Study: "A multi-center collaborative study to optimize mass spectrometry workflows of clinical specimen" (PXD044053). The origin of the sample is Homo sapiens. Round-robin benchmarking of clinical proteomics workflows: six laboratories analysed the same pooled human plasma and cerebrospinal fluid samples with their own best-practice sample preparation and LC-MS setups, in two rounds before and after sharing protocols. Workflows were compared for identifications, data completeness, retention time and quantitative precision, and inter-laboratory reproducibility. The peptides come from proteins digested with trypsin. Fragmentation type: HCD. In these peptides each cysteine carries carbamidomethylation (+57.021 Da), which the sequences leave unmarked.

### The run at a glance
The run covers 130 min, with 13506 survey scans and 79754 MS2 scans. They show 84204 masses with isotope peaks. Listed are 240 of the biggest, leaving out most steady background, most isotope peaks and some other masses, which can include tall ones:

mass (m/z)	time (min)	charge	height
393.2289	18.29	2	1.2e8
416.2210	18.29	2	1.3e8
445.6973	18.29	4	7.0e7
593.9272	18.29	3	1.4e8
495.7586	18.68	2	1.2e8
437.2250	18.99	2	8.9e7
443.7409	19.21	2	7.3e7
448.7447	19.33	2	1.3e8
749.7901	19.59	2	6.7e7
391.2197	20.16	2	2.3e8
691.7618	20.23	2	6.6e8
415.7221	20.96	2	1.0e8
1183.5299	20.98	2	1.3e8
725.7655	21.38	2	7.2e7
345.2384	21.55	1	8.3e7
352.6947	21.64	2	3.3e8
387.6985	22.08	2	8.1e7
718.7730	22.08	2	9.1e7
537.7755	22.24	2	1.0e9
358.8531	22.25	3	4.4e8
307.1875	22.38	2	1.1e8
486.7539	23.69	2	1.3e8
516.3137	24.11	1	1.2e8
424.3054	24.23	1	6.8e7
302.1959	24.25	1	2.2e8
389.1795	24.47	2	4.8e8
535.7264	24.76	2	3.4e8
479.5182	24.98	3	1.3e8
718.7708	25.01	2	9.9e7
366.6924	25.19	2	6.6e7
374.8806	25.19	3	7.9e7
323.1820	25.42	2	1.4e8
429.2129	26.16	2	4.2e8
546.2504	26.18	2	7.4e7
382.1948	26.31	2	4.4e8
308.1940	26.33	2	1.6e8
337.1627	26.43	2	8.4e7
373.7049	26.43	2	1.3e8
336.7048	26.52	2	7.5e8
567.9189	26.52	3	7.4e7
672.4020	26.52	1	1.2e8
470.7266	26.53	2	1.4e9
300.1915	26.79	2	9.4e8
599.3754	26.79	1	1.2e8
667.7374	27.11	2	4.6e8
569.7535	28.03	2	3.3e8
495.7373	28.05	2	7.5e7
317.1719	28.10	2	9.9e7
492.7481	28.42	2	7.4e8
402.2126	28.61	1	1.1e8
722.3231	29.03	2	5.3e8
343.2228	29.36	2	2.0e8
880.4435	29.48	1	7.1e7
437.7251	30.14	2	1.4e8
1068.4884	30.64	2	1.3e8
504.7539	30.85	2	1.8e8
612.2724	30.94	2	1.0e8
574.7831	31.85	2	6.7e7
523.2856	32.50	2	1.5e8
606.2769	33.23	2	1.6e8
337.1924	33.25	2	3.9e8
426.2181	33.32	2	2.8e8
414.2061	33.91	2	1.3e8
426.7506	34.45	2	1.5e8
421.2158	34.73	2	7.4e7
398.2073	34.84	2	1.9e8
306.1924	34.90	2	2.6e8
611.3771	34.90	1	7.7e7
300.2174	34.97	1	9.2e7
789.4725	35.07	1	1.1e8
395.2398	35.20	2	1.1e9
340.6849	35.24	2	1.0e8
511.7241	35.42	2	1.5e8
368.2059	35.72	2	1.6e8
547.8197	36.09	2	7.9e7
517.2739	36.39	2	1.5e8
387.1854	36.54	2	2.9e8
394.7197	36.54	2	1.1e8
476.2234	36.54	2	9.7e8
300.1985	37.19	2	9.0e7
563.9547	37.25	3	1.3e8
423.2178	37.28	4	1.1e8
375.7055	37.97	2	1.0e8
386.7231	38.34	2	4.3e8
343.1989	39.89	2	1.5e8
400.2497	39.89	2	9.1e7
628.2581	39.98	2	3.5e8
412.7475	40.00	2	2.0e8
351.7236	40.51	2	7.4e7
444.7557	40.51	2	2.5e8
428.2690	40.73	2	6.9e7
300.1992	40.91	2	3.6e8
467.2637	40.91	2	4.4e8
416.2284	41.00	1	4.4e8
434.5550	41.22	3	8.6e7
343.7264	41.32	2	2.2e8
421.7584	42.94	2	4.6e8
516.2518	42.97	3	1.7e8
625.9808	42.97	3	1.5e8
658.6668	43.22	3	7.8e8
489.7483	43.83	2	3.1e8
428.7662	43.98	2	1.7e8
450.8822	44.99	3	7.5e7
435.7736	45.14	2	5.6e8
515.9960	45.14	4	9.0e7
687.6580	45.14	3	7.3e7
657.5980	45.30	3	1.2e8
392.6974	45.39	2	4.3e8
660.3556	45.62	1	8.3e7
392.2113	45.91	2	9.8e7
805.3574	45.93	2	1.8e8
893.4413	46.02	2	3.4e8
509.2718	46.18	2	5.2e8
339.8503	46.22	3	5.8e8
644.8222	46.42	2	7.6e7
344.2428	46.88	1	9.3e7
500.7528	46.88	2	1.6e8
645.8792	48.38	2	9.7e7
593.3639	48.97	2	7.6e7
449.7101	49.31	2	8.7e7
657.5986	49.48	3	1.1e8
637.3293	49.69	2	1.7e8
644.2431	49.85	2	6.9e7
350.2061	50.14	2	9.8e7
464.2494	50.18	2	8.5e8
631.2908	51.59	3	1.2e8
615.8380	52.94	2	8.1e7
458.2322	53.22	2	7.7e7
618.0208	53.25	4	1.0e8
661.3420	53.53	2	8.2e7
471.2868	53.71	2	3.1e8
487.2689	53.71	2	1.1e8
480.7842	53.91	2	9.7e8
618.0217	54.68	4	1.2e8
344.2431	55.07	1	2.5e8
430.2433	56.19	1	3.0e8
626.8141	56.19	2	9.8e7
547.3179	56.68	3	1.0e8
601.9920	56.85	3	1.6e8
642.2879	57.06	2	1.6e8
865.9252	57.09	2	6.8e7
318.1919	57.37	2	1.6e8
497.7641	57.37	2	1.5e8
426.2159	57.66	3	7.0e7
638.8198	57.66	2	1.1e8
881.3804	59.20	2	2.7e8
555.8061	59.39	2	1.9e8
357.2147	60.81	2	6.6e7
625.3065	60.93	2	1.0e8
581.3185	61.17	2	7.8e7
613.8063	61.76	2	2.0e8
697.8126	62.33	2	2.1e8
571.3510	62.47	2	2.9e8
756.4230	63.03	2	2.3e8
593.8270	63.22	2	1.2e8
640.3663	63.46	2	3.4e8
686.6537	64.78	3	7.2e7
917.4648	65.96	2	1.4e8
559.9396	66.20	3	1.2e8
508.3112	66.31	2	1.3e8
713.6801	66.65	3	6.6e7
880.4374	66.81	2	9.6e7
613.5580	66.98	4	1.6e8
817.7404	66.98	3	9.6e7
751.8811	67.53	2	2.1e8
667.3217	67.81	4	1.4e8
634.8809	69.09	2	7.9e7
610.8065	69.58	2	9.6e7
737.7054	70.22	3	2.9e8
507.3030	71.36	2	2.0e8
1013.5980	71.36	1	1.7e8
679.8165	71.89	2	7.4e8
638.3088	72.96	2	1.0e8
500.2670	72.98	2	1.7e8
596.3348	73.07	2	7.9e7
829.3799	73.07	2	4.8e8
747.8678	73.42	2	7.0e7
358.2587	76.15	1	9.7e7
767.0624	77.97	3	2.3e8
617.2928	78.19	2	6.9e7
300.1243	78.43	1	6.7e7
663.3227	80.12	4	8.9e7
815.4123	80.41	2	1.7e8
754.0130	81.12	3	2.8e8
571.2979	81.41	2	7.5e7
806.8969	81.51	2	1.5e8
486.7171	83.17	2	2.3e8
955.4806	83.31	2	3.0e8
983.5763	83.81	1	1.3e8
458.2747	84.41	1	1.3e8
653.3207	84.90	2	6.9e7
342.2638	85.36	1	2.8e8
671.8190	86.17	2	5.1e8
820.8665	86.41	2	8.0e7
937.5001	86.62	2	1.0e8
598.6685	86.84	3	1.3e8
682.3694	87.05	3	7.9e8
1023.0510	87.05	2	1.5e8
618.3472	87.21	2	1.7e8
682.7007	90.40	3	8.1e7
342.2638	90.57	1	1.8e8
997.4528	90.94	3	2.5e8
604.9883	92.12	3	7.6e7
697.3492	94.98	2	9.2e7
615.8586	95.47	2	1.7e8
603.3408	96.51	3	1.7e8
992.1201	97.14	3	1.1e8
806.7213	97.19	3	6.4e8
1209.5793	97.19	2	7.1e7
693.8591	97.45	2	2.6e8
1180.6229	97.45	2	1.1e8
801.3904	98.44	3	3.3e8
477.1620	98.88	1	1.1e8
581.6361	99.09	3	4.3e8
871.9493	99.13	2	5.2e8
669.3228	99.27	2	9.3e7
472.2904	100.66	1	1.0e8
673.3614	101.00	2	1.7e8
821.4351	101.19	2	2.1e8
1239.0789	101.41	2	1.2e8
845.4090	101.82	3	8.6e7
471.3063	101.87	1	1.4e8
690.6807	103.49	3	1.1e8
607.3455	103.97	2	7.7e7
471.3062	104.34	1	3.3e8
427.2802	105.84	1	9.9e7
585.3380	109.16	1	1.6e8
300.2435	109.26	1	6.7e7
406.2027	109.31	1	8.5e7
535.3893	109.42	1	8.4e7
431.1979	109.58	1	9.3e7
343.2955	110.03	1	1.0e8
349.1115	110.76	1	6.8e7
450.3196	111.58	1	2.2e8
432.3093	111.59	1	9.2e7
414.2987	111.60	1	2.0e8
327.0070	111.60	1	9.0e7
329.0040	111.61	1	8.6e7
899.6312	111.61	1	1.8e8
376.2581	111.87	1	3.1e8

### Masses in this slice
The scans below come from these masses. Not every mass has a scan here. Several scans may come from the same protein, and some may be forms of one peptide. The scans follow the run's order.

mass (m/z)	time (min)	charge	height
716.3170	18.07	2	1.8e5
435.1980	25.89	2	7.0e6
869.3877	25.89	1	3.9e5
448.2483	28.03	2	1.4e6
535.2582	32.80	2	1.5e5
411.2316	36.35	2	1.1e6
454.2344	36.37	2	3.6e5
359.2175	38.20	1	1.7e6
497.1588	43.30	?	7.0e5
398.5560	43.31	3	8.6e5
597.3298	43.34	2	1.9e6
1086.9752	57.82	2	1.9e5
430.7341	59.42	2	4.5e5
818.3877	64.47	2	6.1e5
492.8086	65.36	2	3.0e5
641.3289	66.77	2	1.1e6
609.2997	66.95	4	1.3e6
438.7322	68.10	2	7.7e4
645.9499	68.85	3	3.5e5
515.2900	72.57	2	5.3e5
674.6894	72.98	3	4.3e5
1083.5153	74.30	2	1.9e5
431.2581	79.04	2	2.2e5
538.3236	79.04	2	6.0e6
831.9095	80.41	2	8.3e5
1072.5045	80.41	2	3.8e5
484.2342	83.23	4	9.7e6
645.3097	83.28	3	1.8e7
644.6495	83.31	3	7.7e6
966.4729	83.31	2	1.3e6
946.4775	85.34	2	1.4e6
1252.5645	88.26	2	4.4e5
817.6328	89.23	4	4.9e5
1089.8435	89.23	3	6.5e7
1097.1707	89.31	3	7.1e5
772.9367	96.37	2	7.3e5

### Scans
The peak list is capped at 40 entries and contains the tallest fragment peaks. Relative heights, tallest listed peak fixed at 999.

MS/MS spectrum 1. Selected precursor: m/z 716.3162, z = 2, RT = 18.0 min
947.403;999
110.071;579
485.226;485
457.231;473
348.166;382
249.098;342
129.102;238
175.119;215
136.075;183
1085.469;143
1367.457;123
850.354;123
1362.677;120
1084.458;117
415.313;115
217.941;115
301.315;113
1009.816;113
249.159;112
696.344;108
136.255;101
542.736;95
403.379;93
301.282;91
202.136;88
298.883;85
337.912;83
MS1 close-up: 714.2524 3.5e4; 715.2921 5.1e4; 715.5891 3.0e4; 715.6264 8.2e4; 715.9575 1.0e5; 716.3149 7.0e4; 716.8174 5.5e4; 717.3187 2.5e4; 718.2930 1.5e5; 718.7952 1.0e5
What each peak is: [(175.119, "y1 +R"), (850.354, "y8"), (947.403, "y9 +P"), (1084.458, "y10 +H"), (542.736, "y10^2"), (249.098, "b2 +(-17.03)-QH"), (348.166, "b3 +V"), (485.226, "b4 +H"), (457.231, "a4"), (110.071, "immonium H"), (1085.469, "y10 13C")]
Best match: (-17.03)-QHVHPEETGGSDR (good, 90%)
Protein: Ribonuclease 4 (RNASE4, P34096)

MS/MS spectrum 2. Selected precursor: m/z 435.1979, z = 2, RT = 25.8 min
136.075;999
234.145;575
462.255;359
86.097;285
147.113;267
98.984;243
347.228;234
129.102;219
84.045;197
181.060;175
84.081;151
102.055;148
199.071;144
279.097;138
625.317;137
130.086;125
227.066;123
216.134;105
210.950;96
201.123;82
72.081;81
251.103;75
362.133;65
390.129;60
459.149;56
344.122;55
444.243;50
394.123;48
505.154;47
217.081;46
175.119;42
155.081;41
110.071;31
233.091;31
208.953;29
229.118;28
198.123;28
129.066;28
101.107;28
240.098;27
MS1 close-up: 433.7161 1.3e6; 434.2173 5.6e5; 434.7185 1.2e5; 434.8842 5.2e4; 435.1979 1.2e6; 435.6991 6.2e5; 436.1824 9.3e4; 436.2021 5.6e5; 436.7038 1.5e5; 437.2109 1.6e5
What each peak is: [(147.113, "y1 +K"), (234.145, "y2 +S"), (347.228, "y3 +L"), (462.255, "y4 +D"), (625.317, "y5 +Y"), (129.102, "y1-H2O"), (130.086, "y1-NH3"), (216.134, "y2-H2O"), (444.243, "y4-H2O"), (227.066, "b2-H2O"), (390.129, "b3-H2O"), (505.154, "b4-H2O"), (102.055, "a1"), (217.081, "a2"), (201.123, "int. LS"), (229.118, "int. DL"), (251.103, "int. DY-CO"), (279.097, "int. DY"), (394.123, "int. DYD"), (84.045, "immonium E-H2O"), (84.081, "immonium K-NH3"), (86.097, "immonium L/I"), (101.107, "immonium K"), (136.075, "immonium Y")]
Best match: EDYDLSK (firm, 99%)
Protein: Secretogranin-3 (SCG3, Q8WXD2)

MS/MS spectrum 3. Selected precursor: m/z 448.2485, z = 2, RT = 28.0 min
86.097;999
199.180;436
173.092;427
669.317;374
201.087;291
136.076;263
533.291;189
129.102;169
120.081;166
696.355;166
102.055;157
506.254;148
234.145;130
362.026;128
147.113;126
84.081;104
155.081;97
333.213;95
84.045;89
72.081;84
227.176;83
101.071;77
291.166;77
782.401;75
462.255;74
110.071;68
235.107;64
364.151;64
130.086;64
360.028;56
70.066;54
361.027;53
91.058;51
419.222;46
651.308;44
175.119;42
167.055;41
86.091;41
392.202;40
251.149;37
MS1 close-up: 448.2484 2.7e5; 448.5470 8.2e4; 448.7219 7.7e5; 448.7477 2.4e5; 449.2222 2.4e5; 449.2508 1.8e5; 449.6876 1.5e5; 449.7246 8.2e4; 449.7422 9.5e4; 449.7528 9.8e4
What each peak is: [(147.113, "y1 +K"), (234.145, "y2 +S"), (291.166, "y3 +G"), (419.222, "y4 +Q"), (506.254, "y5 +S"), (669.317, "y6 +Y"), (782.401, "y7 +L"), (227.176, "b2 +LL"), (129.102, "y1-H2O"), (130.086, "y1-NH3"), (651.308, "y6-H2O"), (199.180, "a2"), (84.045, "immonium Q-NH3"), (84.081, "immonium K-NH3"), (86.097, "immonium L/I"), (101.071, "immonium Q"), (136.076, "immonium Y")]
Best match: LLYSQGSK (firm, 99%)
Protein: Prostaglandin-H2 D-isomerase (PTGDS, P41222)

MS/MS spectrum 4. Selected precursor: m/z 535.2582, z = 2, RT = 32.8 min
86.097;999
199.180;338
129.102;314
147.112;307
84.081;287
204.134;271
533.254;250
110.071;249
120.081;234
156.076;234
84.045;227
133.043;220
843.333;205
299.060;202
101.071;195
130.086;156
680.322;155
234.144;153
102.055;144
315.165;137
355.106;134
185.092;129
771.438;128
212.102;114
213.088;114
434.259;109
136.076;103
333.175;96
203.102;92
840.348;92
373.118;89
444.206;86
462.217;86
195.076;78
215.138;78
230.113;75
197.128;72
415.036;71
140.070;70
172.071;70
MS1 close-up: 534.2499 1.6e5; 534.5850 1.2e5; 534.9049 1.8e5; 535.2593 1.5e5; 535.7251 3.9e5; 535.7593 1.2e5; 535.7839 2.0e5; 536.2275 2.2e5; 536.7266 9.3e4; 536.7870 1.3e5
What each peak is: [(147.112, "y1 +K"), (843.333, "y7"), (129.102, "y1-H2O"), (130.086, "y1-NH3"), (199.180, "a2"), (84.081, "immonium K-NH3"), (86.097, "immonium L/I"), (136.076, "immonium Y")]
Best match: LIDDYDSTK (good, 90%)
Protein: Secretogranin-3 (SCG3, Q8WXD2)

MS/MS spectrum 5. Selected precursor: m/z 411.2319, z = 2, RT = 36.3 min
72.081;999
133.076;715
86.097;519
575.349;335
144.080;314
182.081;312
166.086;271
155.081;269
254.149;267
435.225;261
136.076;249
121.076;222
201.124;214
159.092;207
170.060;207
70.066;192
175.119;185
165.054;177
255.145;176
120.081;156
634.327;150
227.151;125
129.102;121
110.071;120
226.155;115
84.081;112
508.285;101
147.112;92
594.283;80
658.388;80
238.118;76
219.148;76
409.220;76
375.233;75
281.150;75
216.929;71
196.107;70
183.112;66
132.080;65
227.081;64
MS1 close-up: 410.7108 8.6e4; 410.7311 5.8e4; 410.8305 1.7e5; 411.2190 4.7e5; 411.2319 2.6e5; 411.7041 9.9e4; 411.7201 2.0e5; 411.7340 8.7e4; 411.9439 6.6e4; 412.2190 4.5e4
What each peak is: [(175.119, "y1 +R"), (375.233, "y3 +SI"), (575.349, "y5 +SI"), (658.388, "y6-CH4SO"), (183.112, "b2-CH4SO"), (72.081, "immonium V"), (86.097, "immonium L/I")]
Best match: VM(+15.99)SISIR (fair, 70%); alternatively VM(+15.99)TVTVR (speculative, 20%)
Different peptides fit this precursor.
Protein: Macrophage colony-stimulating factor 1 receptor (CSF1R, P07333), if the peptide is right

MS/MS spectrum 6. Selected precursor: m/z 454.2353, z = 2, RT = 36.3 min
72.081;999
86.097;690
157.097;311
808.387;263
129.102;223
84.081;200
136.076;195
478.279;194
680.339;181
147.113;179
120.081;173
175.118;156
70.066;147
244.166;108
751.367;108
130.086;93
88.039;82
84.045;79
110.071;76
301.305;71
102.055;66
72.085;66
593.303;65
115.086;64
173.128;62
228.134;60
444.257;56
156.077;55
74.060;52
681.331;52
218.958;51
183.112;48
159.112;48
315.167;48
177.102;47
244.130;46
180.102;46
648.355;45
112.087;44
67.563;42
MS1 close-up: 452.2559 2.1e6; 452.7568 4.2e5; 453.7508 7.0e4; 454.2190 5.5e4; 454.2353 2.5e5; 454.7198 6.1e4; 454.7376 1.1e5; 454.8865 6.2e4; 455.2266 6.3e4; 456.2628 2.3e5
What each peak is: [(175.118, "y1 +R"), (478.279, "y4 +GVF"), (593.303, "y5 +D"), (680.339, "y6 +S"), (751.367, "y7 +A"), (808.387, "y8 +G"), (157.097, "b2 +VG"), (228.134, "b3 +A"), (315.167, "b4 +S"), (129.102, "a2"), (72.081, "immonium V"), (88.039, "immonium D"), (112.087, "immonium R-NH3"), (120.081, "immonium F")]
Best match: VGASDGVFR (firm, 99%)
Protein: Protocadherin Fat 2 (FAT2, Q9NYQ8)

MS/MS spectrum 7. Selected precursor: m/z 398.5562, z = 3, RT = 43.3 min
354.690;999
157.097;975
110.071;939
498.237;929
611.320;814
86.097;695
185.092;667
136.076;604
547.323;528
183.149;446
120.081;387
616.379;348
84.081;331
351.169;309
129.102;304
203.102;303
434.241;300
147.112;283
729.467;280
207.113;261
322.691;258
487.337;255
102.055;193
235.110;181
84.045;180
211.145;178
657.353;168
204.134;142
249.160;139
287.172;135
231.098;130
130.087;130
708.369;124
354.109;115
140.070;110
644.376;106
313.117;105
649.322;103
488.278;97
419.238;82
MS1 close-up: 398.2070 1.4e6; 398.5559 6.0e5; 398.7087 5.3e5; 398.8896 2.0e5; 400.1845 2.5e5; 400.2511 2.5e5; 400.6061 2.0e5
What each peak is: [(147.112, "y1 +K"), (487.337, "y4 +AIR"), (616.379, "y5 +E"), (729.467, "y6 +L"), (231.098, "b2 +TE"), (129.102, "y1-H2O"), (130.087, "y1-NH3"), (203.102, "a2"), (84.045, "immonium E-H2O"), (84.081, "immonium K-NH3"), (86.097, "immonium L/I"), (102.055, "immonium E"), (136.076, "immonium Y")]
Best match: TEAYLEAIRK (firm, 99%)
Protein: Secretogranin-3 (SCG3, Q8WXD2)

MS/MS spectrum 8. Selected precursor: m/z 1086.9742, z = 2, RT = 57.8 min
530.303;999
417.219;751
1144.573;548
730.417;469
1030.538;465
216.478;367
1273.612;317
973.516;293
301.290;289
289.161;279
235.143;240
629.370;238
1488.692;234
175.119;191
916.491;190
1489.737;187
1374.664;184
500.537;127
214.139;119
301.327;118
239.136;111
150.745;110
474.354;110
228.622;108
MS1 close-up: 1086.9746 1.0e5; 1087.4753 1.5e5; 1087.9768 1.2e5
What each peak is: [(175.119, "y1 +R"), (289.161, "y2 +N"), (417.219, "y3 +Q"), (530.303, "y4 +I"), (629.370, "y5 +V"), (730.417, "y6 +T"), (916.491, "y7 +W"), (973.516, "y8 +G"), (1030.538, "y9 +G"), (1144.573, "y10 +N"), (1273.612, "y11 +E"), (1374.664, "y12 +T"), (235.143, "a2")]
Best match: VYCDM(+15.99)NTENGGWTVIQNR (firm, 99%)
Protein: Fibrinogen beta chain (FGB, P02675)

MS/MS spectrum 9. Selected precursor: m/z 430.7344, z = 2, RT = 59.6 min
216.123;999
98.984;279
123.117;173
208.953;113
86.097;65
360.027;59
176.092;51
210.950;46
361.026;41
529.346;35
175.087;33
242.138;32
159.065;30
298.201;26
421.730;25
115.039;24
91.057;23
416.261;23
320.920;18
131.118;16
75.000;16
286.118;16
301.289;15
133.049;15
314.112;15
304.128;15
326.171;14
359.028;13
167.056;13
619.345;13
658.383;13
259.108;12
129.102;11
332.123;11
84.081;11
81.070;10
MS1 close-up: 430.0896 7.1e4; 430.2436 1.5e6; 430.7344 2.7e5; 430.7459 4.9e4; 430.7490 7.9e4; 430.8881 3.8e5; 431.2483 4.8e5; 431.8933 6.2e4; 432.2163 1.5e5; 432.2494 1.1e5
What each peak is: [(416.261, "y4"), (529.346, "y5 +L"), (658.383, "y6 +E"), (332.123, "b3 +AME"), (314.112, "b3-H2O"), (175.087, "a2"), (304.128, "a3"), (421.730, "prec-H2O^2"), (86.097, "immonium L/I")]
Best match: AMELAVAR (good, 90%)
Protein: Coiled-coil domain-containing protein 40 (CCDC40, Q4G0X9)

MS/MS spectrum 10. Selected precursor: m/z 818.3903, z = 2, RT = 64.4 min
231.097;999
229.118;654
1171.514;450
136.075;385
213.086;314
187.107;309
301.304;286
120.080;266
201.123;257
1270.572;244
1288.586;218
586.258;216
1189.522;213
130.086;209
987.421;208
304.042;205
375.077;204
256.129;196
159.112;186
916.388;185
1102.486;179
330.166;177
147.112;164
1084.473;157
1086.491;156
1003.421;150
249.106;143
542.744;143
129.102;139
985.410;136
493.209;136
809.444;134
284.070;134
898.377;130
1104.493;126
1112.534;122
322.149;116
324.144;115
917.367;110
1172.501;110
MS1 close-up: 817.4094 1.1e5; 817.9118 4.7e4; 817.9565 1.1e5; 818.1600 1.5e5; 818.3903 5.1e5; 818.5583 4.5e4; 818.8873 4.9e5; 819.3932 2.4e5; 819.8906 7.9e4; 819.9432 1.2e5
What each peak is: [(249.106, "y2 +ET"), (322.149, "b3 +SPH"), (916.388, "b8"), (1003.421, "b9 +S"), (1102.486, "b10 +V"), (1189.522, "b11 +S"), (1288.586, "b12 +V"), (231.097, "y2-H2O"), (330.166, "y3-H2O"), (898.377, "b8-H2O"), (985.410, "b9-H2O"), (493.209, "b9-H2O^2"), (1084.473, "b10-H2O"), (542.744, "b10-H2O^2"), (1171.514, "b11-H2O"), (586.258, "b11-H2O^2"), (1270.572, "b12-H2O"), (159.112, "int. SV-CO"), (187.107, "int. SV"), (201.123, "int. VE-CO"), (229.118, "int. VE"), (324.144, "int. HW"), (136.075, "immonium Y")]
Best match: SPHWGSTYSVSVVET (firm, 99%)
Protein: Prostaglandin-H2 D-isomerase (PTGDS, P41222)

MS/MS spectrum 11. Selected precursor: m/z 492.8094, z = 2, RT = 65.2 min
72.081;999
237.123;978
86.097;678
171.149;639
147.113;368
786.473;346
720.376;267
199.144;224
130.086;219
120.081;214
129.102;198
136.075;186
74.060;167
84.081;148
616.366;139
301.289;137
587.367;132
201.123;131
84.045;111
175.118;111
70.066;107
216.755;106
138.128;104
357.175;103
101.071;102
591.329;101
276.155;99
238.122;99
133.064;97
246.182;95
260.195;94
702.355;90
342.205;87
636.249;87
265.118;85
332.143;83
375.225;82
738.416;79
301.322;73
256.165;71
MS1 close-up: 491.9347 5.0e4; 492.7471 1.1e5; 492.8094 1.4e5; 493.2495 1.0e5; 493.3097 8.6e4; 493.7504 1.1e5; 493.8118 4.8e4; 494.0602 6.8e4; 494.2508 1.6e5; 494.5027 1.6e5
What each peak is: [(147.113, "y1 +K"), (260.195, "y2 +L"), (375.225, "y3 +D"), (616.366, "y5 +IQ"), (786.473, "y7 +GL"), (199.144, "b2 +VV"), (256.165, "b3 +G"), (129.102, "y1-H2O"), (130.086, "y1-NH3"), (171.149, "a2"), (357.175, "int. IQD"), (72.081, "immonium V"), (84.045, "immonium Q-NH3"), (84.081, "immonium K-NH3"), (86.097, "immonium L/I"), (101.071, "immonium Q")]
Best match: VVGLIQDLK (firm, 99%)
Protein: Thyroxine-binding globulin (SERPINA7, P05543)

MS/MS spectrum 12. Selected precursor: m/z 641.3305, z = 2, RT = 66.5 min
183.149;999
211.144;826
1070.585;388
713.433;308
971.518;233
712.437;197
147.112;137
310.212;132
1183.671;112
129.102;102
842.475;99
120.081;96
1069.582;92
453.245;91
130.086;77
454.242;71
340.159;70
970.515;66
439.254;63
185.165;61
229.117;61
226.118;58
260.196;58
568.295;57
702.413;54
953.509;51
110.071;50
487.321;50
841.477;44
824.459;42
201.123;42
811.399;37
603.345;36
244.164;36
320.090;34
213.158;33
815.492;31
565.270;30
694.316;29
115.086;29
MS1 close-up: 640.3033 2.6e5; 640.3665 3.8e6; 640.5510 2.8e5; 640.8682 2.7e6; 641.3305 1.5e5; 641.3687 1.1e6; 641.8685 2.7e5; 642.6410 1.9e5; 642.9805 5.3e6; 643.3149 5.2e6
What each peak is: [(147.112, "y1 +K"), (603.345, "y6"), (702.413, "y7 +V"), (815.492, "y8 +L"), (320.090, "b3 +GDM(+15.99)"), (129.102, "y1-H2O"), (130.086, "y1-NH3"), (120.081, "immonium F")]
Best match: GDM(+15.99)FLVANLGTK (good, 90%)
Protein: Biotinidase (BTD, P43251)

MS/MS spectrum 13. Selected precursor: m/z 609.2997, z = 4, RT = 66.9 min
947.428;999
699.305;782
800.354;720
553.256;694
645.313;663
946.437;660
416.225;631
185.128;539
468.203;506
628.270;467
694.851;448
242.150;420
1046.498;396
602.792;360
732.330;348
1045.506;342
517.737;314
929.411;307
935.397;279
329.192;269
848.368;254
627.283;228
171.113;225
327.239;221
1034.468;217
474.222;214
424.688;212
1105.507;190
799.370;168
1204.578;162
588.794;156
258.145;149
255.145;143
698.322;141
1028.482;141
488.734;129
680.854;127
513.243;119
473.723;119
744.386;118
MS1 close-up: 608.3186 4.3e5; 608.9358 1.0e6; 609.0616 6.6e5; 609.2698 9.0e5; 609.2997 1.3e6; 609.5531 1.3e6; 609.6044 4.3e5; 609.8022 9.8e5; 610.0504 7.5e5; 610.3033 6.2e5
What each peak is: [(1046.498, "y9"), (935.397, "b9"), (1105.507, "b11 +IG"), (1204.578, "b12 +V"), (1028.482, "y9-H2O")]
Best match: SFNSDSPSIIGVPSETQTSPVER (tentative, 60%)
Protein: Uncharacterized protein KIAA1958 (KIAA1958, Q8N8K9), if the peptide is right

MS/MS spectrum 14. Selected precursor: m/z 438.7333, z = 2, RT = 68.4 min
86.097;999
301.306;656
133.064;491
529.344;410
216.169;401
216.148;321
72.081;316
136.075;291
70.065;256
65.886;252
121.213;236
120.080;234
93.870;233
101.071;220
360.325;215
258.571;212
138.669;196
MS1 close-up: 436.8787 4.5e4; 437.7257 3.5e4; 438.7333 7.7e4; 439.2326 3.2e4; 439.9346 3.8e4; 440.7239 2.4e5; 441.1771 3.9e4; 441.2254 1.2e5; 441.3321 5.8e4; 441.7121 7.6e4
What each peak is: [(529.344, "y5"), (72.081, "immonium V"), (86.097, "immonium L/I")]
Best match: AM(+15.99)ELAVAR (tentative, 60%)
Protein: Coiled-coil domain-containing protein 40 (CCDC40, Q4G0X9), if the peptide is right

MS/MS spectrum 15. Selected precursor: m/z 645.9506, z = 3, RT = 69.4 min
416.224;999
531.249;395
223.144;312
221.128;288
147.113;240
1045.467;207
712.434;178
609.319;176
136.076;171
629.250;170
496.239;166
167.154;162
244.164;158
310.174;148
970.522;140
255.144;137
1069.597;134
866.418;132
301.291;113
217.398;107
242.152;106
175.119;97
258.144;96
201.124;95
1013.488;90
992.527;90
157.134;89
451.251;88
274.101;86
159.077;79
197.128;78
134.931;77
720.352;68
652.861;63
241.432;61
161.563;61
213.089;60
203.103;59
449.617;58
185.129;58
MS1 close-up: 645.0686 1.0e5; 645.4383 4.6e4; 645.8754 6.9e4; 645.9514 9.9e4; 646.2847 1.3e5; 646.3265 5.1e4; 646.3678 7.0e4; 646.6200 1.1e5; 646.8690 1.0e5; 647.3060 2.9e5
What each peak is: none made
Best match: no reliable match

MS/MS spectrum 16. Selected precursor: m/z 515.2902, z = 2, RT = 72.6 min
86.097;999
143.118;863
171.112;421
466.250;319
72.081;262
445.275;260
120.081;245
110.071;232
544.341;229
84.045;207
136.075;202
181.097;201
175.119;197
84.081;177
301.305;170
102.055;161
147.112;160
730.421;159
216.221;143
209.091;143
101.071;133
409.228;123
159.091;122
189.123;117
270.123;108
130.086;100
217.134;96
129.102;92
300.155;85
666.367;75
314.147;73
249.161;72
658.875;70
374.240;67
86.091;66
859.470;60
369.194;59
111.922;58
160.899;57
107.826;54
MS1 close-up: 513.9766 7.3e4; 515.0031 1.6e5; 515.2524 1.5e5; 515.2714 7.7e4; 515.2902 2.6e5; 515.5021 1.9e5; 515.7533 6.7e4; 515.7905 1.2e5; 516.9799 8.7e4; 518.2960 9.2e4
What each peak is: [(147.112, "y1 +K"), (374.240, "y3 +NI"), (445.275, "y4 +A"), (544.341, "y5 +V"), (730.421, "y6 +W"), (859.470, "y7 +E"), (171.112, "b2 +GL"), (300.155, "b3 +E"), (129.102, "y1-H2O"), (130.086, "y1-NH3"), (143.118, "a2"), (72.081, "immonium V"), (84.045, "immonium E-H2O"), (84.081, "immonium K-NH3"), (86.097, "immonium L/I"), (102.055, "immonium E"), (159.091, "immonium W")]
Best match: GLEWVANIK (firm, 99%)
Protein: Immunoglobulin heavy variable 3-7 (IGHV3-7, P01780)

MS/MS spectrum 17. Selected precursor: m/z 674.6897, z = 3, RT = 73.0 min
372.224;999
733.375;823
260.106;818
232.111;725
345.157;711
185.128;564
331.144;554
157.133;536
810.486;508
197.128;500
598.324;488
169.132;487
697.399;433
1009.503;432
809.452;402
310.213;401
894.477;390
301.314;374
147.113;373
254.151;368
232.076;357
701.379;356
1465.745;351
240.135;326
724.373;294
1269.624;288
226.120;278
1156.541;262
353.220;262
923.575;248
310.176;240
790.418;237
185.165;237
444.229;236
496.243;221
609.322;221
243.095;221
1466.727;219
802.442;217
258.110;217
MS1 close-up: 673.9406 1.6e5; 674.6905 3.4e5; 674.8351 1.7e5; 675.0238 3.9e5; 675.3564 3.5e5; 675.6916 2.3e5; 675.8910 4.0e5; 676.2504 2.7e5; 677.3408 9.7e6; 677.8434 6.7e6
What each peak is: [(147.113, "y1 +K"), (372.224, "y3 +PQ"), (724.373, "y6 +QSH"), (894.477, "y8 +GI"), (1009.503, "y9 +D"), (1156.541, "y10 +M(+15.99)"), (1269.624, "y11 +L"), (1465.745, "y13 +PV"), (733.375, "y13^2"), (185.128, "b2 +IA"), (345.157, "b3 +C"), (444.229, "b4 +V"), (701.379, "y13-CH4SO^2"), (157.133, "a2"), (169.132, "int. PV-CO"), (197.128, "int. PV"), (226.120, "int. PQ"), (232.076, "int. AC"), (232.111, "int. CV-CO"), (260.106, "int. CV"), (310.213, "int. VLP"), (331.144, "int. ACV")]
Best match: IACVLPVLM(+15.99)DGIQSHPQK (firm, 99%)
Protein: Complement component C7 (C7, P10643)

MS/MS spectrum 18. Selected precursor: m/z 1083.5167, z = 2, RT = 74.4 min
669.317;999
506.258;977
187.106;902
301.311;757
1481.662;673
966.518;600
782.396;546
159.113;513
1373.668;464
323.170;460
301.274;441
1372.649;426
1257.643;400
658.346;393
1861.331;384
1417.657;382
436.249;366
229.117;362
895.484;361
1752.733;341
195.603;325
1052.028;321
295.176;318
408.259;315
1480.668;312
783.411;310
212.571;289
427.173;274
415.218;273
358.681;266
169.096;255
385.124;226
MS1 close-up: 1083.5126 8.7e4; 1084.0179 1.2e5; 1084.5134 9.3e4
Against scan 3, this peptide measures about 1270.54 Da heavier. The peaks in common include scan 3's y5, y6 and y7.
What each peak is: [(506.258, "y5"), (669.317, "y6 +Y"), (782.396, "y7 +L"), (895.484, "y8 +L"), (966.518, "y9 +A"), (1257.643, "y11 +QY"), (1372.649, "y12 +D"), (187.106, "b2 +SV"), (415.218, "b4 +VE"), (169.096, "b2-H2O"), (1480.668, "b13-NH3"), (159.113, "a2"), (229.117, "int. VE")]
Best match: SVVETDYDQYALLYSQGSK (firm, 99%)
Protein: Prostaglandin-H2 D-isomerase (PTGDS, P41222)

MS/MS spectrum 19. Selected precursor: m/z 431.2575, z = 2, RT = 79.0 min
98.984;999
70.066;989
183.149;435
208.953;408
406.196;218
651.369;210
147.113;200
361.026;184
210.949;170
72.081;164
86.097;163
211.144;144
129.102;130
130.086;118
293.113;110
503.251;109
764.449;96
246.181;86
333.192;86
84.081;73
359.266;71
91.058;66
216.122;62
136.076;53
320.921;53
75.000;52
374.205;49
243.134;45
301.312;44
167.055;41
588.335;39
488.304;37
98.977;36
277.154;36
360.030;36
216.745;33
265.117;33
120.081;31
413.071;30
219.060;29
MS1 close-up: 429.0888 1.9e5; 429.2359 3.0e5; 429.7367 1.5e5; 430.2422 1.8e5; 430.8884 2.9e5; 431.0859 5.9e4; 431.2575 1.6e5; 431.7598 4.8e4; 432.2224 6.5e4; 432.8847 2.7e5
What each peak is: [(147.113, "y1 +K"), (246.181, "y2 +V"), (359.266, "y3 +L"), (488.304, "y4 +E"), (651.369, "y5 +Y"), (764.449, "y6 +L"), (211.144, "b2 +PL"), (374.205, "b3 +Y"), (503.251, "b4 +E"), (129.102, "y1-H2O"), (130.086, "y1-NH3"), (183.149, "a2"), (243.134, "int. EL"), (265.117, "int. YE-CO"), (277.154, "int. LY"), (293.113, "int. YE"), (406.196, "int. LYE"), (70.066, "immonium P"), (72.081, "immonium V"), (84.081, "immonium K-NH3"), (86.097, "immonium L/I"), (136.076, "immonium Y")]
Best match: PLYELVK (firm, 99%)
Protein: Complement component C7 (C7, P10643)

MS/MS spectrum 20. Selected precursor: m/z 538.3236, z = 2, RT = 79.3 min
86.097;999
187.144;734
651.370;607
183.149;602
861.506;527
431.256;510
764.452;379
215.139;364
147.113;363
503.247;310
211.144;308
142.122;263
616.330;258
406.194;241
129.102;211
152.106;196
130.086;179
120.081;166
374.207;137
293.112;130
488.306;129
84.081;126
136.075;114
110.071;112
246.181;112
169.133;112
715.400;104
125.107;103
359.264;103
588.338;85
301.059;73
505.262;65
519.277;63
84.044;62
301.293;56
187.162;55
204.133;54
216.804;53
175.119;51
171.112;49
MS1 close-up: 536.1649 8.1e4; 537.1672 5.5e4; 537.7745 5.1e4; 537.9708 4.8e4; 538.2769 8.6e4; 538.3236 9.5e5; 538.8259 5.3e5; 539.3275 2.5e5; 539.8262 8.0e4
Relative to scan 19, this peptide measures about 214.13 Da heavier. The two peak together, so the shorter may have broken off the longer in the ion source. The peaks in common include scan 19's y1, y2, y3, y4, y5 and y6. Moved by the same mass: that scan's b3 to 588.338 (b5 here).
What each peak is: [(147.113, "y1 +K"), (246.181, "y2 +V"), (359.264, "y3 +L"), (488.306, "y4 +E"), (651.370, "y5 +Y"), (764.452, "y6 +L"), (861.506, "y7 +P"), (431.256, "y7^2"), (215.139, "b2 +LT"), (588.338, "b5 +PLY"), (129.102, "y1-H2O"), (130.086, "y1-NH3"), (187.144, "a2"), (183.149, "int. PL-CO"), (211.144, "int. PL"), (293.112, "int. YE"), (374.207, "int. PLY"), (406.194, "int. LYE"), (503.247, "int. PLYE"), (505.262, "int. YELV"), (519.277, "int. LYEL"), (616.330, "int. PLYEL"), (715.400, "int. PLYELV"), (84.044, "immonium E-H2O"), (84.081, "immonium K-NH3"), (86.097, "immonium L/I"), (136.075, "immonium Y")]
Best match: LTPLYELVK (firm, 99%)
Protein: Complement component C7 (C7, P10643)

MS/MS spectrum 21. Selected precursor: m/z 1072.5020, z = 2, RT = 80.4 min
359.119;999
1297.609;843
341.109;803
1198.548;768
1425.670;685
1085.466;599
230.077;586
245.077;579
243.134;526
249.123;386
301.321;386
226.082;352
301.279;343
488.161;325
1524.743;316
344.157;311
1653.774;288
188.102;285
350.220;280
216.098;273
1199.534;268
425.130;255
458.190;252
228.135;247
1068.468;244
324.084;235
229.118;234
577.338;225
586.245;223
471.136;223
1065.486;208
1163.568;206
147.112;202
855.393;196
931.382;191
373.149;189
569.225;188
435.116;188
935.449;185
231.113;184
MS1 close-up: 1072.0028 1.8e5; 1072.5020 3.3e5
What each peak is: none made
Best match: no reliable match

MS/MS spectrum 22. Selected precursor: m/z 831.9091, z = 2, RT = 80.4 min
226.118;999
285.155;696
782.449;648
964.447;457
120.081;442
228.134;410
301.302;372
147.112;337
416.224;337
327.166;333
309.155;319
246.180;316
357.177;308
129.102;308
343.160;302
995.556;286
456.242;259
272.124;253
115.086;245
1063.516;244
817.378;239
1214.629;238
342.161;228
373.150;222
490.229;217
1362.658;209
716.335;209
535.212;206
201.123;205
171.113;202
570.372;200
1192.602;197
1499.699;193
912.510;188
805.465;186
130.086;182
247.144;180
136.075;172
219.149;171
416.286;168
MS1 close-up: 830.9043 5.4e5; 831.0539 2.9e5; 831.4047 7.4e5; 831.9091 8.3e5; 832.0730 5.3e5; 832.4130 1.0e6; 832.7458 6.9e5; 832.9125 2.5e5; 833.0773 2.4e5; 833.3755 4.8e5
What each peak is: none made
Best match: unidentified

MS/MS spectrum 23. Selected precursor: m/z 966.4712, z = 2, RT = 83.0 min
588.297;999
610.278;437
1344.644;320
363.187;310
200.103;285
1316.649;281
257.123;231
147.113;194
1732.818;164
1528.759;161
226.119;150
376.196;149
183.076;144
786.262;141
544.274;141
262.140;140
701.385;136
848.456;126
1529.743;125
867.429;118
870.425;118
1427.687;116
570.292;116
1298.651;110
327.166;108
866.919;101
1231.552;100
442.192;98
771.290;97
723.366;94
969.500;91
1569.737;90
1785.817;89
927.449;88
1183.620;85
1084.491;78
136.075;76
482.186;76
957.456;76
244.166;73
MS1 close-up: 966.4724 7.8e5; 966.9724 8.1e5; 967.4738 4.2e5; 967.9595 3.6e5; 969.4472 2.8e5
What each peak is: [(147.113, "y1 +K"), (262.140, "y2 +D"), (363.187, "y3 +T"), (588.297, "y5 +PQ"), (701.385, "y6 +L"), (848.456, "y7 +F"), (1298.651, "y11"), (1427.687, "y12 +E"), (1528.759, "y13 +T"), (1732.818, "y15 +GF"), (866.919, "y15^2"), (200.103, "b2 +AQ"), (257.123, "b3 +G"), (771.290, "b7"), (1084.491, "b10 +TIV"), (1231.552, "b11 +F"), (1344.644, "b12 +L"), (1569.737, "b14 +PQ"), (1785.817, "b16 +TD"), (570.292, "y5-H2O"), (183.076, "b2-NH3"), (1316.649, "a12"), (957.456, "prec-H2O^2"), (226.119, "int. PQ"), (327.166, "int. PQT"), (442.192, "int. PQTD"), (867.429, "y15^2 13C")]
Best match: AQGFTEDTIVFLPQTDK plus a sodium ion in place of a proton (+21.982 Da), site not determined (good, 90%)
Protein: Prostaglandin-H2 D-isomerase (PTGDS, P41222)

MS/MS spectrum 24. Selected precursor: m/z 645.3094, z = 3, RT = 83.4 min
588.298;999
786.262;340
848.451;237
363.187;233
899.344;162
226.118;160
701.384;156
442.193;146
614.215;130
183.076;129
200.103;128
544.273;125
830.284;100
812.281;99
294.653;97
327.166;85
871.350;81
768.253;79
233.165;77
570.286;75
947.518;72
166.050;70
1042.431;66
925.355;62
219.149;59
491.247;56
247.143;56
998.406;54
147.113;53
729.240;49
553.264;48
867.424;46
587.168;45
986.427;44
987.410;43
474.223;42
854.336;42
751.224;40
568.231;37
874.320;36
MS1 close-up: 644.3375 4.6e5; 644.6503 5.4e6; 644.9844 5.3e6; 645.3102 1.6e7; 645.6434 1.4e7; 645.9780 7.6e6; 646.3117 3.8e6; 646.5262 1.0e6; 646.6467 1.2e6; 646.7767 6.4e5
Against scan 23, the neutral mass is about 1.98 Da heavier. Shared peaks include that scan's b2, y1, y3, y5, y6 and y7.
What each peak is: [(147.113, "y1 +K"), (363.187, "y3 +TD"), (491.247, "y4 +Q"), (588.298, "y5 +P"), (294.653, "y5^2"), (701.384, "y6 +L"), (848.451, "y7 +F"), (947.518, "y8 +V"), (200.103, "b2 +AQ"), (874.320, "b8"), (474.223, "y4-NH3"), (570.286, "y5-H2O"), (183.076, "b2-NH3"), (219.149, "int. VF-CO"), (226.118, "int. PQ"), (247.143, "int. VF"), (327.166, "int. PQT"), (442.193, "int. PQTD")]
Best match: AQGFTEDTIVFLPQTDK with an aluminium ion in place of three protons (+23.958 Da) (unlocalised) (good, 90%)
Protein: Prostaglandin-H2 D-isomerase (PTGDS, P41222)

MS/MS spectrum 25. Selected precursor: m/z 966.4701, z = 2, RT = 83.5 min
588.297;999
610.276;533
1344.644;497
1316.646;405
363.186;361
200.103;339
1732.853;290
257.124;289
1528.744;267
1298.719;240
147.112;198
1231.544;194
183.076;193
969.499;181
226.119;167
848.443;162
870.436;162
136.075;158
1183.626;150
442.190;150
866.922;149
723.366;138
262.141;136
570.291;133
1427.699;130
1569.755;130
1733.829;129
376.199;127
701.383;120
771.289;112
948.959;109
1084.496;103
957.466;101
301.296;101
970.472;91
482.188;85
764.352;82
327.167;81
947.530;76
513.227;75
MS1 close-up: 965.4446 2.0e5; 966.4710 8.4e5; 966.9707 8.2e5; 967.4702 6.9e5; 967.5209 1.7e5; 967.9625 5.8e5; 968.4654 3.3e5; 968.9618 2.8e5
The same precursor as scan 23. A modification may sit on another residue here, which would move the fragments between the two sites. Shared peaks include that scan's y3, y5, y6, y7, y12, y13, y15 and y15^2.
What each peak is: [(147.112, "y1 +K"), (262.141, "y2 +D"), (363.186, "y3 +T"), (588.297, "y5 +PQ"), (701.383, "y6 +L"), (848.443, "y7 +F"), (1427.699, "y12"), (1528.744, "y13 +T"), (1732.853, "y15 +GF"), (866.922, "y15^2"), (200.103, "b2 +AQ"), (257.124, "b3 +G"), (771.289, "b7"), (1084.496, "b10 +TIV"), (1231.544, "b11 +F"), (1344.644, "b12 +L"), (1569.755, "b14 +PQ"), (570.291, "y5-H2O"), (183.076, "b2-NH3"), (1316.646, "a12"), (957.466, "prec-H2O^2"), (226.119, "int. PQ"), (327.167, "int. PQT"), (442.190, "int. PQTD")]
Best match: AQGFTEDTIVFLPQTDK, carrying a sodium ion in place of a proton (+21.982 Da) at an undetermined site (good, 90%)
Protein: Prostaglandin-H2 D-isomerase (PTGDS, P41222)

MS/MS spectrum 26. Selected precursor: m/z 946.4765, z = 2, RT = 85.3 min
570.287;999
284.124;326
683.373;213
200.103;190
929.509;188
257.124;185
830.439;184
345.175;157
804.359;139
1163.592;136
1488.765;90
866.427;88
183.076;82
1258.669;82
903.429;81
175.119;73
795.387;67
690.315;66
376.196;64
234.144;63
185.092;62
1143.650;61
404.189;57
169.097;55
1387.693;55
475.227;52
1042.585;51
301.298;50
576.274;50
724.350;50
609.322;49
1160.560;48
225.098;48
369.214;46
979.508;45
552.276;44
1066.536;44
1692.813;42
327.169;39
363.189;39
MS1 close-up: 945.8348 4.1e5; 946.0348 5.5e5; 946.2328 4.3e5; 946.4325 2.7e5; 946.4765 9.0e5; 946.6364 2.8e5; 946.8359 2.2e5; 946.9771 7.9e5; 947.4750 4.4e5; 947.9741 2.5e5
Against scan 25, the neutral mass is about 39.99 Da lighter. Shared peaks include scan 25's b2 and b3. Shifted by that mass: scan 25's y12 to 1387.693, y13 to 1488.765.
What each peak is: [(345.175, "y3 +TD(-18.01)K"), (570.287, "y5 +PQ"), (683.373, "y6 +L"), (830.439, "y7 +F"), (929.509, "y8 +V"), (1042.585, "y9 +I"), (1143.650, "y10 +T"), (1258.669, "y11 +D"), (1387.693, "y12 +E"), (1488.765, "y13 +T"), (200.103, "b2 +AQ"), (257.124, "b3 +G"), (404.189, "b4 +F"), (327.169, "y3-H2O"), (552.276, "y5-H2O"), (183.076, "b2-NH3"), (376.196, "a4")]
Best match: AQGFTEDTIVFLPQTD(-18.01)K (fair, 75%); alternatively AQGFTEDTIVFLPQT(-18.01)DK (speculative, 15%)
Localization is not certain.
Protein: Prostaglandin-H2 D-isomerase (PTGDS, P41222)

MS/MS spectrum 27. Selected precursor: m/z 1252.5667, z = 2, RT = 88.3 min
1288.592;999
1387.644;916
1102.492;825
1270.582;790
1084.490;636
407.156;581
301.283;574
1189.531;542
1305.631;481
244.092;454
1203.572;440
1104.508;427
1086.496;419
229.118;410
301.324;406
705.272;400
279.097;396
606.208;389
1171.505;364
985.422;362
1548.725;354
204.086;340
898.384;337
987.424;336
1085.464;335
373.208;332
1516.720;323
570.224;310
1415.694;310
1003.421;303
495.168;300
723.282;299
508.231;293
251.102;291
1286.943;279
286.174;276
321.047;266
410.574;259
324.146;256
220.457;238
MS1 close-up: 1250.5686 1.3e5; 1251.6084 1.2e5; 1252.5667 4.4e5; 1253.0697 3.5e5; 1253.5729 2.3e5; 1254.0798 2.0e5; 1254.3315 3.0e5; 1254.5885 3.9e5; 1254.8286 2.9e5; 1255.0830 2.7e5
Relative to scan 10, the neutral mass is about 868.35 Da heavier. Recurring here: scan 10's b9, b10, b11 and b12.
What each peak is: [(508.231, "b4"), (1003.421, "b9"), (1102.492, "b10 +V"), (1189.531, "b11 +S"), (1288.592, "b12 +V"), (1387.644, "b13 +V"), (1516.720, "b14 +E"), (898.384, "b8-H2O"), (985.422, "b9-H2O"), (1084.490, "b10-H2O"), (1171.505, "b11-H2O"), (1270.582, "b12-H2O"), (286.174, "int. VSV"), (373.208, "int. SVSV"), (407.156, "int. YDQ"), (495.168, "int. TDYD")]
Best match: SPHWGSTYSVSVVETDYDQYAL (good, 90%)
Protein: Prostaglandin-H2 D-isomerase (PTGDS, P41222)

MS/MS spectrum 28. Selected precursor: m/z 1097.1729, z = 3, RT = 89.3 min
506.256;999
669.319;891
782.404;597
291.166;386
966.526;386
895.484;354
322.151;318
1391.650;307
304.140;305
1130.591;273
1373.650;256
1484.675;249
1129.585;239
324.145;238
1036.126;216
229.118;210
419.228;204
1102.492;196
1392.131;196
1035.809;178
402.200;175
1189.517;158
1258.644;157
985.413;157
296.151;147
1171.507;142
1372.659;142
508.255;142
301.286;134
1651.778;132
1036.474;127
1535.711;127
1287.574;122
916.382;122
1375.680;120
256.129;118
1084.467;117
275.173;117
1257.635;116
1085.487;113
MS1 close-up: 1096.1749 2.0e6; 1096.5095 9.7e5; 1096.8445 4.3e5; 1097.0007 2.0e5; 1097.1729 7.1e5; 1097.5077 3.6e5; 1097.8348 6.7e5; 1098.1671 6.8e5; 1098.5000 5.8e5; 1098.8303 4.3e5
Against scan 18, this peptide measures about 1123.48 Da heavier. Recurring here: scan 18's y5, y6, y7, y8, y9, y11 and y12.
What each peak is: [(291.166, "y3 +GSK"), (419.228, "y4 +Q"), (506.256, "y5 +S"), (669.319, "y6 +Y"), (782.404, "y7 +L"), (895.484, "y8 +L"), (966.526, "y9 +A"), (1129.585, "y10 +Y"), (1257.635, "y11 +Q"), (1372.659, "y12 +D"), (1535.711, "y13 +Y"), (1391.650, "y25^2"), (1484.675, "y26^2 +W"), (1035.809, "y27^3 +H"), (322.151, "b3 +SPH"), (916.382, "b8"), (1102.492, "b10 +SV"), (1189.517, "b11 +S"), (402.200, "y4-NH3"), (1085.487, "y19-H2O^2"), (304.140, "b3-H2O"), (985.413, "b9-H2O"), (1084.467, "b10-H2O"), (1171.507, "b11-H2O"), (229.118, "int. VE"), (296.151, "int. HW-CO"), (324.145, "int. HW"), (1130.591, "y10 13C"), (1258.644, "y11 13C")]
Best match: SPHWGSTYSVSVVETDYDQYALLYSQGSK with a sodium ion in place of a proton (+21.982 Da); the site is not settled (good, 90%)
Protein: Prostaglandin-H2 D-isomerase (PTGDS, P41222)

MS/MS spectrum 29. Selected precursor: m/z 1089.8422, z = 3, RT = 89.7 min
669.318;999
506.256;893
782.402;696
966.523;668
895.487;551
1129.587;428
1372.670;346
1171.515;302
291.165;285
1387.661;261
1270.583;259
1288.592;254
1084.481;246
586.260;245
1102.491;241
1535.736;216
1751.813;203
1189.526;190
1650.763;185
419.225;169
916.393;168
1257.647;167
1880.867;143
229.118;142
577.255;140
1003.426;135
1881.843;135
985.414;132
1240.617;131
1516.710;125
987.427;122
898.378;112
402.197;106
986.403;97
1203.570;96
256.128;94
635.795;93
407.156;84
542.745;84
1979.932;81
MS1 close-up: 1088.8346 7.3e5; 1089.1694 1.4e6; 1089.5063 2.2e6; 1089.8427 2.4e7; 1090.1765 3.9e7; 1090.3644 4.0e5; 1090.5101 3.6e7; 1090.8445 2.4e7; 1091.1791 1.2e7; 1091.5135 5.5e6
Compared with scan 28, this peptide measures about 21.99 Da lighter. Recurring here: that scan's y6, y7, y8, y9, y10, y11, y12 and y13.
What each peak is: [(291.165, "y3 +GSK"), (419.225, "y4 +Q"), (506.256, "y5 +S"), (669.318, "y6 +Y"), (782.402, "y7 +L"), (895.487, "y8 +L"), (966.523, "y9 +A"), (1129.587, "y10 +Y"), (1257.647, "y11 +Q"), (1372.670, "y12 +D"), (1535.736, "y13 +Y"), (1650.763, "y14 +D"), (1751.813, "y15 +T"), (1880.867, "y16 +E"), (1979.932, "y17 +V"), (916.393, "b8"), (1003.426, "b9 +S"), (1102.491, "b10 +V"), (1189.526, "b11 +S"), (1288.592, "b12 +V"), (1387.661, "b13 +V"), (1516.710, "b14 +E"), (402.197, "y4-NH3"), (1240.617, "y11-NH3"), (898.378, "b8-H2O"), (985.414, "b9-H2O"), (1084.481, "b10-H2O"), (542.745, "b10-H2O^2"), (1171.515, "b11-H2O"), (586.260, "b11-H2O^2"), (1270.583, "b12-H2O"), (635.795, "b12-H2O^2"), (229.118, "int. VE"), (407.156, "int. YDQ")]
Best match: SPHWGSTYSVSVVETDYDQYALLYSQGSK (firm, 99%)
Protein: Prostaglandin-H2 D-isomerase (PTGDS, P41222)

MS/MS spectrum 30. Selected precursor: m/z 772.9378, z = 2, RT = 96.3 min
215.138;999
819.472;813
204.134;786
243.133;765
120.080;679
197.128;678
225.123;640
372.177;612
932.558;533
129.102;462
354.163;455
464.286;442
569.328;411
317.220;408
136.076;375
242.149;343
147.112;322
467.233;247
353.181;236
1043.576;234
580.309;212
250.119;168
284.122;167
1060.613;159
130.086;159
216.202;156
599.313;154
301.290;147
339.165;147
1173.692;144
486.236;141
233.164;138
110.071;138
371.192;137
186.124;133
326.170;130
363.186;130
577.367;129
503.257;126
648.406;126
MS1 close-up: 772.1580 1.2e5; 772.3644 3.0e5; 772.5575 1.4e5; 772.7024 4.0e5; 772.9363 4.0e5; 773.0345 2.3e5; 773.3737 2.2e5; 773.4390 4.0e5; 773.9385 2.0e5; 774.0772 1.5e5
What each peak is: [(147.112, "y1 +K"), (204.134, "y2 +G"), (317.220, "y3 +I"), (464.286, "y4 +F"), (577.367, "y5 +L"), (648.406, "y6 +A"), (819.472, "y8 +GN"), (932.558, "y9 +I"), (1060.613, "y10 +Q"), (1173.692, "y11 +L"), (243.133, "b2 +EL"), (372.177, "b3 +E"), (129.102, "y1-H2O"), (130.086, "y1-NH3"), (186.124, "y2-H2O"), (225.123, "b2-H2O"), (354.163, "b3-H2O"), (215.138, "a2"), (242.149, "int. LQ"), (353.181, "int. ELQ-H2O"), (371.192, "int. ELQ"), (120.080, "immonium F")]
Best match: ELELQIGNALFIGK (firm, 99%)
Protein: Thyroxine-binding globulin (SERPINA7, P05543)

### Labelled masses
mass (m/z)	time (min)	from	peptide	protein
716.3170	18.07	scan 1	(-17.03)-QHVHPEETGGSDR	RNASE4
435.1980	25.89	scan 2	EDYDLSK	SCG3
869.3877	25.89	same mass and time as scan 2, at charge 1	EDYDLSK	SCG3
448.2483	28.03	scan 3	LLYSQGSK	PTGDS
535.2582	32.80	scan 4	LIDDYDSTK	SCG3
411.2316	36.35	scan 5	VM(+15.99)SISIR (uncertain)	CSF1R, if the peptide is right
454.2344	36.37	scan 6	VGASDGVFR	FAT2
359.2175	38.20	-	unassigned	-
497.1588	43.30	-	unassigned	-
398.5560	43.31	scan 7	TEAYLEAIRK	SCG3
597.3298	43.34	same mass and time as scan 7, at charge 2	TEAYLEAIRK	SCG3
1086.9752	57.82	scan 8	VYCDM(+15.99)NTENGGWTVIQNR	FGB
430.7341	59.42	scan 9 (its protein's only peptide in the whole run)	AMELAVAR	CCDC40 (rests on one peptide)
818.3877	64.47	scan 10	SPHWGSTYSVSVVET	PTGDS
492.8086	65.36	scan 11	VVGLIQDLK	SERPINA7
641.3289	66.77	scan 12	GDM(+15.99)FLVANLGTK	BTD
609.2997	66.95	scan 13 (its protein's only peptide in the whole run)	SFNSDSPSIIGVPSETQTSPVER (uncertain)	KIAA1958, if the peptide is right (rests on one peptide)
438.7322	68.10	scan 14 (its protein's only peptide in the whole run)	AM(+15.99)ELAVAR (uncertain)	CCDC40, if the peptide is right (rests on one peptide)
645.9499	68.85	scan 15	unassigned	-
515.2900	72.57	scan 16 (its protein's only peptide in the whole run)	GLEWVANIK	IGHV3-7 (rests on one peptide)
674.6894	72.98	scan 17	IACVLPVLM(+15.99)DGIQSHPQK	C7
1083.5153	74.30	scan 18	SVVETDYDQYALLYSQGSK	PTGDS
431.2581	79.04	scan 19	PLYELVK	C7
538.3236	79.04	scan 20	LTPLYELVK	C7
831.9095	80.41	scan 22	unassigned	-
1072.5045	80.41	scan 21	unassigned	-
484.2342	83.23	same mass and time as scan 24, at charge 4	AQGFTEDTIVFLPQTDK + an aluminium ion in place of three protons (+23.958 Da) (site open)	PTGDS
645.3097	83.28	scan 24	AQGFTEDTIVFLPQTDK with an aluminium ion in place of three protons (+23.958 Da) (unlocalised)	PTGDS
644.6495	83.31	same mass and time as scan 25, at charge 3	AQGFTEDTIVFLPQTDK with a sodium ion in place of a proton (+21.982 Da) (unlocalised)	PTGDS
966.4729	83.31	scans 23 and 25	AQGFTEDTIVFLPQTDK + a sodium ion in place of a proton (+21.982 Da) (site open)	PTGDS
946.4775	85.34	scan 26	AQGFTEDTIVFLPQTD(-18.01)K (site uncertain)	PTGDS
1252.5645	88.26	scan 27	SPHWGSTYSVSVVETDYDQYAL	PTGDS
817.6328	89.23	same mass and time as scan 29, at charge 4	SPHWGSTYSVSVVETDYDQYALLYSQGSK	PTGDS
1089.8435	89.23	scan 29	SPHWGSTYSVSVVETDYDQYALLYSQGSK	PTGDS
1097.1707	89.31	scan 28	SPHWGSTYSVSVVETDYDQYALLYSQGSK plus a sodium ion in place of a proton (+21.982 Da), site not determined	PTGDS
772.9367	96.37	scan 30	ELELQIGNALFIGK	SERPINA7

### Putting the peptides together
- Scans 2, 4 and 7: 3 peptides of Secretogranin-3 (SCG3, Q8WXD2). These scans cover residues 116-124, 405-414 and 429-435 of its 468 residues.
- Scans 3, 10, 18, 23, 24, 25, 26, 27, 28 and 29: 6 peptides of Prostaglandin-H2 D-isomerase (PTGDS, P41222). These scans cover residues 109-137 and 169-185 of its 190 residues.
- Scans 11 and 30: 2 peptides of Thyroxine-binding globulin (SERPINA7, P05543). These scans cover residues 125-138 and 185-193 of its 415 residues.
- Scans 17, 19 and 20: 3 peptides of Complement component C7 (C7, P10643). These scans cover residues 421-429 and 629-646 of its 843 residues.